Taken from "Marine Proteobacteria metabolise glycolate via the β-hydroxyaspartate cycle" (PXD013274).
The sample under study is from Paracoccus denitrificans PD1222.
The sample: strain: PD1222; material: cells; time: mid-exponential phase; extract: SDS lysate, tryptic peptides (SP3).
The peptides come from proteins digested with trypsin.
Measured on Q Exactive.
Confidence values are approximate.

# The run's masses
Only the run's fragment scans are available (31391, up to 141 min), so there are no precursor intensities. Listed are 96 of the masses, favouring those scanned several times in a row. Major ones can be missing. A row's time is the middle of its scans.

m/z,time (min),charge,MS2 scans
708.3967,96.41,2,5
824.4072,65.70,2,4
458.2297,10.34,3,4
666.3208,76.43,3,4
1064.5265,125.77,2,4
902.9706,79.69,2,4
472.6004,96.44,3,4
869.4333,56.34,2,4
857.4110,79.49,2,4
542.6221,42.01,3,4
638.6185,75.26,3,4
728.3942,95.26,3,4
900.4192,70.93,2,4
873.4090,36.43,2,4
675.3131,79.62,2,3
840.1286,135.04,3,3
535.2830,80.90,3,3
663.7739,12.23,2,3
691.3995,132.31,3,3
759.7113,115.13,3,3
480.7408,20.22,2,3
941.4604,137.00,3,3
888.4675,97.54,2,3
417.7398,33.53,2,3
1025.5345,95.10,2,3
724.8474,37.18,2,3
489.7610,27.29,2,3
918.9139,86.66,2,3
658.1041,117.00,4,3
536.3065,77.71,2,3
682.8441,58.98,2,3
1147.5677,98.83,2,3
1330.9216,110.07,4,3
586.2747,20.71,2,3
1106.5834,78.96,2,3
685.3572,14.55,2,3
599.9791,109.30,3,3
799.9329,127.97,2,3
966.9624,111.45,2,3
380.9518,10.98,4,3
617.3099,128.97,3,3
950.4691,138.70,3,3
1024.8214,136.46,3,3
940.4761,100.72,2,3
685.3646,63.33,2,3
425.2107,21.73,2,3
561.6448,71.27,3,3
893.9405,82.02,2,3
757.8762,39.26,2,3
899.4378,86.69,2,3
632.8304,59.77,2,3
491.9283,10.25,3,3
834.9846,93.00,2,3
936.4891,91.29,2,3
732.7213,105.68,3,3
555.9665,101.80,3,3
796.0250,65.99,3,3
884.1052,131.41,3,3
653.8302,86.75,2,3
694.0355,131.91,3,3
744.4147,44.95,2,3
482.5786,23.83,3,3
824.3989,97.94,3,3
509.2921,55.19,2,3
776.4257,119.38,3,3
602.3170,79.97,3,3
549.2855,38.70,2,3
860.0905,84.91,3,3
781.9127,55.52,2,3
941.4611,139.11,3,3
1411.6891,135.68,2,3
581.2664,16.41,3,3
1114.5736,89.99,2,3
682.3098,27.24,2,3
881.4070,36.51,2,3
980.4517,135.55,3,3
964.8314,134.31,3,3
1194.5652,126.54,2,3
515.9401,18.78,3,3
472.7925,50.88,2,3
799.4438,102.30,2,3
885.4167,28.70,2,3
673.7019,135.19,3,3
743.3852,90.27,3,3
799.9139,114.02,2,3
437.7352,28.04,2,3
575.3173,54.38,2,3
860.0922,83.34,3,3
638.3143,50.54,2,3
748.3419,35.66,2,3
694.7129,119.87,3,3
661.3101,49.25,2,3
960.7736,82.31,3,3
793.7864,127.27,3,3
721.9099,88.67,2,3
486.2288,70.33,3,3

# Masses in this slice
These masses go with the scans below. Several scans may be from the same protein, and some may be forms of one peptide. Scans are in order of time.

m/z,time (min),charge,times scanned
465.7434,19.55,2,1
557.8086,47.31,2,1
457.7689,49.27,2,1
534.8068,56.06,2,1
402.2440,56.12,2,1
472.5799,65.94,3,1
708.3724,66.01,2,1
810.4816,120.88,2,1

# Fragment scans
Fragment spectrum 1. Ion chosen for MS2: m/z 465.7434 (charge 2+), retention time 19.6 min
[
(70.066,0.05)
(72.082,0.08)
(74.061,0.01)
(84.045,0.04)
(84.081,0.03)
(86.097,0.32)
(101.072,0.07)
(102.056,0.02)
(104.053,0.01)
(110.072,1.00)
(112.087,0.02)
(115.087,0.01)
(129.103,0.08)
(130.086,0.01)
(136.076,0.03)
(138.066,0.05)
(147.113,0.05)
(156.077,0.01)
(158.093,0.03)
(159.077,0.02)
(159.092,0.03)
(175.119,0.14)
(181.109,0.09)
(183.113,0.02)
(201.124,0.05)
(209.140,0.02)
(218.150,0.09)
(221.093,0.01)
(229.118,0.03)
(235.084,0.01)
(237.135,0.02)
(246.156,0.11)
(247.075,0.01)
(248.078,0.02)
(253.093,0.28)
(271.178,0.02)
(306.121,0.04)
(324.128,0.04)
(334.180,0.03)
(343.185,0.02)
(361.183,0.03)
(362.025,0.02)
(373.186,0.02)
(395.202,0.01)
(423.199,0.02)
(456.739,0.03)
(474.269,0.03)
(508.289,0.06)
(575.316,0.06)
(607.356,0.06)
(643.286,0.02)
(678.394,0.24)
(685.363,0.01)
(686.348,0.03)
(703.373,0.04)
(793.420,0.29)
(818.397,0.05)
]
Fragment annotation:
* 72.082 = imm. V
* 86.097 = imm. L/I
* 110.072 = imm. H
* 112.087 = imm. R-NH3
* 136.076 = imm. Y
* 158.093 = y1-NH3
* 175.119 = y1
* 221.093 = int. GY
* 235.084 = b2-H2O
* 253.093 = b2
* 271.178 = y2-NH3
* 306.121 = b3-H2O
* 324.128 = b3
* 395.202 = a4
* 423.199 = b4
* 456.739 = precursor-H2O(2+)
* 508.289 = y4
* 607.356 = y5
* 643.286 = b6
* 678.394 = y6
* 793.420 = y7
Best candidate: HDAVGYIR
Reliability: 99%
Protein: Transcriptional regulator, GntR family (Pden_3677, A1B8A0)

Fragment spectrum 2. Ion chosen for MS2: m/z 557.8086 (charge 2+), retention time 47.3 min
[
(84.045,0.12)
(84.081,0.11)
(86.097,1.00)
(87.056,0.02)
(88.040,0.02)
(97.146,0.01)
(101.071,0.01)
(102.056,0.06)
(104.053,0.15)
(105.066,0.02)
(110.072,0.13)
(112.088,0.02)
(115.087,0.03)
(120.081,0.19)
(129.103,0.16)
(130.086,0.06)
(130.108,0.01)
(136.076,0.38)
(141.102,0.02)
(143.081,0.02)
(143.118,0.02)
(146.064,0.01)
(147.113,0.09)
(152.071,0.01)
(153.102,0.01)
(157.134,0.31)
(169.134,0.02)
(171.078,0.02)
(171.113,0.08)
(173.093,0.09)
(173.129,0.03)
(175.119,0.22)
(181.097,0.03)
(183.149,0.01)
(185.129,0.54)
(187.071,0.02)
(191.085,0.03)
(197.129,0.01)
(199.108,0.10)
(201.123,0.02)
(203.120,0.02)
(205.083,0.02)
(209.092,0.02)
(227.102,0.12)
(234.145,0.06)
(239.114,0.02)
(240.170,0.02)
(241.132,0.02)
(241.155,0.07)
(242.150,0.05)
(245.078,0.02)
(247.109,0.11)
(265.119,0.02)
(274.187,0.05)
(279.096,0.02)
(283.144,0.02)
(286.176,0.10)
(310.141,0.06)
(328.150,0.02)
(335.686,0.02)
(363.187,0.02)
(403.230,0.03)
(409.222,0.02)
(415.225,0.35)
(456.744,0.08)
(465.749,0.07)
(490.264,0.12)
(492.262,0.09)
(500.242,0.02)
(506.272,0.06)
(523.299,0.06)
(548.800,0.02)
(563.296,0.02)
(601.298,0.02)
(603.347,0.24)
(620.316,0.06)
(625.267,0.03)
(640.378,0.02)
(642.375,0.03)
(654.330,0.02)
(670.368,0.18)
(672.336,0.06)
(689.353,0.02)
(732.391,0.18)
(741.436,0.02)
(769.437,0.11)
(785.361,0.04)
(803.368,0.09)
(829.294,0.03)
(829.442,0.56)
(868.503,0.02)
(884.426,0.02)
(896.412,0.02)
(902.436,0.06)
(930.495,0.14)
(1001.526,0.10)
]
Fragment annotation:
* 84.045 = imm. E-H2O
* 86.097 = imm. L/I
* 102.056 = imm. E
* 112.088 = imm. R-NH3
* 157.134 = a2
* 171.113 = int. TP-CO
* 173.093 = int. AT
* 173.129 = int. LS-CO
* 175.119 = y1
* 181.097 = int. TP-H2O
* 185.129 = b2
* 199.108 = int. TP
* 201.123 = int. LS
* 209.092 = int. PE-H2O
* 227.102 = int. PE
* 286.176 = b3
* 310.141 = int. TPE-H2O
* 328.150 = int. TPE
* 403.230 = y3
* 415.225 = y7(2+)
* 456.744 = y8-H2O(2+)
* 465.749 = y8(2+)
* 490.264 = y4
* 492.262 = y9-H2O(2+)
* 548.800 = precursor-H2O(2+)
* 603.347 = y5
* 732.391 = y6
* 829.442 = y7
* 930.495 = y8
* 1001.526 = y9
Best candidate: IATPELSVER
Reliability: 99%
Protein: Transcriptional regulator, GntR family (Pden_3677, A1B8A0)
Probably mixed in: TRPPAFVVMATHTDK [z=3] - y1 147.113, y3 363.187, b5 523.299, y5 601.298, b6 670.368, y6 672.336, b7 769.437, y7 803.368, b8 868.503, y8 902.436

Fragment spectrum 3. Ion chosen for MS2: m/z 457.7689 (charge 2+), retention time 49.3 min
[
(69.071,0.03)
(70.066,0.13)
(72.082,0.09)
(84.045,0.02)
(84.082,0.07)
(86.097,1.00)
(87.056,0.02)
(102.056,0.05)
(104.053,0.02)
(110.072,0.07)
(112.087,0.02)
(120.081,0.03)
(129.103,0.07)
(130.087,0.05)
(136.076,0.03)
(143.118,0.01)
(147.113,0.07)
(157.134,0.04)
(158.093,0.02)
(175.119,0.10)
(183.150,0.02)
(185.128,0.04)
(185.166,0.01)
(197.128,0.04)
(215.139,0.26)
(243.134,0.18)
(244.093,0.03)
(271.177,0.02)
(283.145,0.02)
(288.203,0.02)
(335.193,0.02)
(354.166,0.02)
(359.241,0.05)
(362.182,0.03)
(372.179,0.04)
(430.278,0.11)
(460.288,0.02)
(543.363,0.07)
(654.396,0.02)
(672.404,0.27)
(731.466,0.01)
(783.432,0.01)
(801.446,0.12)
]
Fragment annotation:
* 84.045 = imm. E-H2O
* 86.097 = imm. L/I
* 102.056 = imm. E
* 112.087 = imm. R-NH3
* 157.134 = int. LA-CO
* 158.093 = y1-NH3
* 175.119 = y1
* 185.128 = int. LA
* 215.139 = a2
* 243.134 = b2
* 271.177 = y2-NH3
* 288.203 = y2
* 354.166 = b3-H2O
* 359.241 = y3
* 372.179 = b3
* 430.278 = y4
* 543.363 = y5
* 654.396 = y6-H2O
* 672.404 = y6
* 783.432 = y7-H2O
* 801.446 = y7
Best candidate: IEELAALR
Reliability: 98%
Protein: Transcriptional regulator, GntR family (Pden_3677, A1B8A0)

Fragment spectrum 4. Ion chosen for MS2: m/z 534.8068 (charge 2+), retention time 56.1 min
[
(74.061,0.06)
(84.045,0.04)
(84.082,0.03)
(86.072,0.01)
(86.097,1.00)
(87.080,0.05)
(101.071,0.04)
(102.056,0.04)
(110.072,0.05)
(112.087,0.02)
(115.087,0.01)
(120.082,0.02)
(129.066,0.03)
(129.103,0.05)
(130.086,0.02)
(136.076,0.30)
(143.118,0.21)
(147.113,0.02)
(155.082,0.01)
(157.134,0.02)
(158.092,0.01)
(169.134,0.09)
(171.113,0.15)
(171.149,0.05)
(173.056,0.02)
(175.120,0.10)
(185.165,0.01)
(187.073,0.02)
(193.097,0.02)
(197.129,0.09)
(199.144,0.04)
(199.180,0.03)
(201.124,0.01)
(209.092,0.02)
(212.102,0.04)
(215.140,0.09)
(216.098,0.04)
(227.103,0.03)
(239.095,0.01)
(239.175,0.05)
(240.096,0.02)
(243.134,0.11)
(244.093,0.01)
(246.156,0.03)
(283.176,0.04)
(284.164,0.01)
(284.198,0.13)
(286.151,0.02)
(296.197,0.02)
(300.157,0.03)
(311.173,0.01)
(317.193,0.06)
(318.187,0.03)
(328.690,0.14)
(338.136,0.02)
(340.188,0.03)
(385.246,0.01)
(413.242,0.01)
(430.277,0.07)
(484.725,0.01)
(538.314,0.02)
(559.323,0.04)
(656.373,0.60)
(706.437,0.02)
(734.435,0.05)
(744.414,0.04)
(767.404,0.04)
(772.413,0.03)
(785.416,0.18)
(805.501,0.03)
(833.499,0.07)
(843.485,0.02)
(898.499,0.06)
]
Fragment annotation:
* 84.045 = imm. E-H2O
* 86.097 = imm. L/I
* 102.056 = imm. E
* 112.087 = imm. R-NH3
* 143.118 = a2
* 158.092 = y1-NH3
* 171.113 = b2
* 175.120 = y1
* 209.092 = int. EP-H2O
* 215.140 = int. IE-CO
* 227.103 = int. EP
* 243.134 = int. IE
* 246.156 = y2
* 284.198 = b3
* 317.193 = y3
* 328.690 = y6(2+)
* 340.188 = int. IEP
* 385.246 = a4
* 413.242 = b4
* 430.277 = y4
* 559.323 = y5
* 656.373 = y6
* 767.404 = y7-H2O
* 785.416 = y7
* 898.499 = y8
Best candidate: GLIEPELAAR
Reliability: 99%
Protein: Transcriptional regulator, GntR family (Pden_3677, A1B8A0)

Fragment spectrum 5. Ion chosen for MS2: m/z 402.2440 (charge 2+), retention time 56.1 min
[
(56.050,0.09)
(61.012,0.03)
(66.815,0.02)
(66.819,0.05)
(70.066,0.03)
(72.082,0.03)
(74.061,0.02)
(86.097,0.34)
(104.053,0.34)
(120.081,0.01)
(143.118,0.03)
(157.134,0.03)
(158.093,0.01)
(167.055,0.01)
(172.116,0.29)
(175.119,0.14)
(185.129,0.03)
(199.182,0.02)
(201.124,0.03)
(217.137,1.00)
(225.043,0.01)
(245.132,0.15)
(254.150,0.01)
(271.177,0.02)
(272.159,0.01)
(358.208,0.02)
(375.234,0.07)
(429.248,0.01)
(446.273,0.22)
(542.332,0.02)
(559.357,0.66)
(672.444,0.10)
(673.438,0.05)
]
Fragment annotation:
* 86.097 = imm. L/I
* 104.053 = imm. M
* 157.134 = int. LA-CO
* 158.093 = y1-NH3
* 175.119 = y1
* 185.129 = int. LA
* 201.124 = int. SL
* 217.137 = a2
* 245.132 = b2
* 254.150 = int. LAS-H2O
* 271.177 = y2-NH3
* 272.159 = int. LAS
* 358.208 = y3-NH3
* 375.234 = y3
* 446.273 = y4
* 542.332 = y5-NH3
* 559.357 = y5
* 672.444 = y6
Best candidate: MILASLR
Reliability: 90%
Protein: Transcriptional regulator, GntR family (Pden_3677, A1B8A0)

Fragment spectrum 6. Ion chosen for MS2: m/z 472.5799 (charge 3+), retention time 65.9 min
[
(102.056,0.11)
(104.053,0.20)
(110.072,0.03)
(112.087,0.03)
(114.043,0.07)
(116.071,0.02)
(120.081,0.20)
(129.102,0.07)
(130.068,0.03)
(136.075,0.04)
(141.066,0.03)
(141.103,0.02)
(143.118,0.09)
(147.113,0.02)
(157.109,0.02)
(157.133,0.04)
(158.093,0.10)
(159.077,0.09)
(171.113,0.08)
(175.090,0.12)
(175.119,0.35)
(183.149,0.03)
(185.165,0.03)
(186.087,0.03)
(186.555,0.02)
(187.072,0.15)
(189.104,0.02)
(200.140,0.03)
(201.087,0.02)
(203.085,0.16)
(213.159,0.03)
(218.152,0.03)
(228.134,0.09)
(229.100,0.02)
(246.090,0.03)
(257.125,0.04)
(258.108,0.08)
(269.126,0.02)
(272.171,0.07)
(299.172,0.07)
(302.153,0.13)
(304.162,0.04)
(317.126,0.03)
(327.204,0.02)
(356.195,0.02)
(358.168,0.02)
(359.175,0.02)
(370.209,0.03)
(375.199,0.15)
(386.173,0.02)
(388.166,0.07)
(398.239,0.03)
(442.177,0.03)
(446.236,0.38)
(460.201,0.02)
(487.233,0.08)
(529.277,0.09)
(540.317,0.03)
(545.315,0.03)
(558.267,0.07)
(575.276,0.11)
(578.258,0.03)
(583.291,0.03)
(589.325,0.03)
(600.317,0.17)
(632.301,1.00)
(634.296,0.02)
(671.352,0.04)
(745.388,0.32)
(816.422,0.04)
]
Fragment annotation:
* 102.056 = imm. E
* 104.053 = imm. M
* 112.087 = imm. R-NH3
* 143.118 = int. AV-CO
* 157.109 = y1-H2O
* 158.093 = y1-NH3
* 159.077 = int. GE-CO
* 171.113 = int. AV
* 175.090 = a2
* 175.119 = y1
* 185.165 = int. VI-CO
* 186.087 = int. NA
* 187.072 = int. GE
* 200.140 = int. IN-CO
* 201.087 = int. EA
* 203.085 = b2
* 213.159 = int. VI
* 228.134 = int. IN
* 257.125 = int. NAA
* 258.108 = int. GEA
* 299.172 = int. INA
* 302.153 = b3
* 304.162 = y2
* 327.204 = int. VIN
* 358.168 = y3-NH3
* 370.209 = int. INAA
* 375.199 = y3
* 398.239 = int. AVIN
* 446.236 = y4
* 529.277 = b5
* 575.276 = y5
* 583.291 = b6-NH3
* 600.317 = b6
* 632.301 = y6
* 671.352 = b7
* 745.388 = y7
* 816.422 = y8
Best candidate: MAVINAAIGEAAER
Reliability: 99%
Protein: Transcriptional regulator, GntR family (Pden_3677, A1B8A0)

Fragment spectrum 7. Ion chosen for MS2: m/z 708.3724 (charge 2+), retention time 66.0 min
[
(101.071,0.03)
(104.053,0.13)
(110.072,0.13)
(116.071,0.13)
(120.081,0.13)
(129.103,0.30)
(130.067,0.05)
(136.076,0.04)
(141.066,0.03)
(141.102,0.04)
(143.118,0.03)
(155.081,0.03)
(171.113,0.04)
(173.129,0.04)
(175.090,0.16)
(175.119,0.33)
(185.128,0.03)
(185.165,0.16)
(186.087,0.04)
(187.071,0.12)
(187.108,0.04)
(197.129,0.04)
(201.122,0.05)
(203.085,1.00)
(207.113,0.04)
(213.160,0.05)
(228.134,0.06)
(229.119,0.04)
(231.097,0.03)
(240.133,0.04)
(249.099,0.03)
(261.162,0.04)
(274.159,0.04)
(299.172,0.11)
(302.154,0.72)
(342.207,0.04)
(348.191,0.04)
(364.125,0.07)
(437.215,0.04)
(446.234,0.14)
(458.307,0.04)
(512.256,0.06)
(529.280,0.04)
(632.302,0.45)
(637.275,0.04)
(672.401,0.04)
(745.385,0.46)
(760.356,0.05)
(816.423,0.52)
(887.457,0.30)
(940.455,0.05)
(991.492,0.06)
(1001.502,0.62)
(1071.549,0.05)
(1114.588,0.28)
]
The same neutral mass as scan 6, in a different charge state and at about the same time. Recurring here: scan 6's b2, b3, b5, y1, y4, y6, y7 and y8.
Fragment annotation:
* 104.053 = imm. M
* 143.118 = int. AV-CO
* 171.113 = int. AV
* 175.090 = a2
* 175.119 = y1
* 185.128 = int. AI
* 185.165 = int. VI-CO
* 186.087 = int. NA
* 187.071 = int. GE
* 203.085 = b2
* 213.160 = int. VI
* 228.134 = int. IN
* 274.159 = a3
* 299.172 = int. INA
* 302.154 = b3
* 446.234 = y4
* 512.256 = b5-NH3
* 529.280 = b5
* 632.302 = y6
* 745.385 = y7
* 816.423 = y8
* 887.457 = y9
* 1001.502 = y10
* 1114.588 = y11
Best candidate: MAVINAAIGEAAER
Reliability: 99%
Protein: Transcriptional regulator, GntR family (Pden_3677, A1B8A0)

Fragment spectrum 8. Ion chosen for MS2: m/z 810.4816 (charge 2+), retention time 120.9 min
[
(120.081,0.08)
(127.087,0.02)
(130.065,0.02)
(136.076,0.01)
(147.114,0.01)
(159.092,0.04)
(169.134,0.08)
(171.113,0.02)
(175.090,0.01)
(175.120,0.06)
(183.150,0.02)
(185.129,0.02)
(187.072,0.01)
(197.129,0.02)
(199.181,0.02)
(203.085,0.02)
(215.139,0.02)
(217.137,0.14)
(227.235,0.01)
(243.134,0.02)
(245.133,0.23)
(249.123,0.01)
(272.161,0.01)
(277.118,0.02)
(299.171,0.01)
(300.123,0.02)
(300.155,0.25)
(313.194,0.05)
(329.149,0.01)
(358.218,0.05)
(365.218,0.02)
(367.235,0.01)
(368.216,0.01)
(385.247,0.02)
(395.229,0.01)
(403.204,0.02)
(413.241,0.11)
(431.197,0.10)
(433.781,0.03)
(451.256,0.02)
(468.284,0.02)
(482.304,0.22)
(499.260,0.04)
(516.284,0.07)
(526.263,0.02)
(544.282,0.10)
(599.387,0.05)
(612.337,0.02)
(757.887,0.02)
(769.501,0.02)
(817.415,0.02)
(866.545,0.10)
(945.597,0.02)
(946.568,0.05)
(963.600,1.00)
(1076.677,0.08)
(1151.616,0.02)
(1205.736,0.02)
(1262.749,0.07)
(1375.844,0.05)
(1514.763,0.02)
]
Fragment annotation:
* 171.113 = int. LG
* 175.120 = y1
* 187.072 = int. GE
* 197.129 = int. LT-H2O
* 215.139 = int. LT
* 217.137 = a2
* 243.134 = int. EL
* 245.133 = b2
* 300.155 = int. LGE
* 358.218 = b3
* 365.218 = int. LPPG
* 385.247 = y7(2+)
* 413.241 = int. LGEL
* 431.197 = int. MLGE
* 433.781 = y8(2+)
* 482.304 = y9(2+)
* 516.284 = a5
* 526.263 = b5-H2O
* 544.282 = b5
* 599.387 = y5
* 769.501 = y7
* 866.545 = y8
* 945.597 = y9-H2O
* 946.568 = y9-NH3
* 963.600 = y9
* 1076.677 = y10
* 1205.736 = y11
* 1262.749 = y12
* 1375.844 = y13
Best candidate: IMLGELPPGLPLTLR
Reliability: 99%
Protein: Transcriptional regulator, GntR family (Pden_3677, A1B8A0)

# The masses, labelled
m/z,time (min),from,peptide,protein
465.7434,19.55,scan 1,HDAVGYIR,"Transcriptional regulator, GntR family (A1B8A0)"
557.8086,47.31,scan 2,IATPELSVER,"Transcriptional regulator, GntR family (A1B8A0)"
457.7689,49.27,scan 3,IEELAALR,"Transcriptional regulator, GntR family (A1B8A0)"
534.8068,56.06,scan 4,GLIEPELAAR,"Transcriptional regulator, GntR family (A1B8A0)"
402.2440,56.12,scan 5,MILASLR,"Transcriptional regulator, GntR family (A1B8A0)"
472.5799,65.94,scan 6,MAVINAAIGEAAER,"Transcriptional regulator, GntR family (A1B8A0)"
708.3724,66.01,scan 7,MAVINAAIGEAAER,"Transcriptional regulator, GntR family (A1B8A0)"
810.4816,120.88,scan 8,IMLGELPPGLPLTLR,"Transcriptional regulator, GntR family (A1B8A0)"

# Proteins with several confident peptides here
- Scans 1, 2, 3, 4, 5, 6, 7 and 8: 7 peptides of Transcriptional regulator, GntR family (Pden_3677, A1B8A0). These scans cover residues 23-37, 71-98, 111-132 and 183-189 of its 214 residues.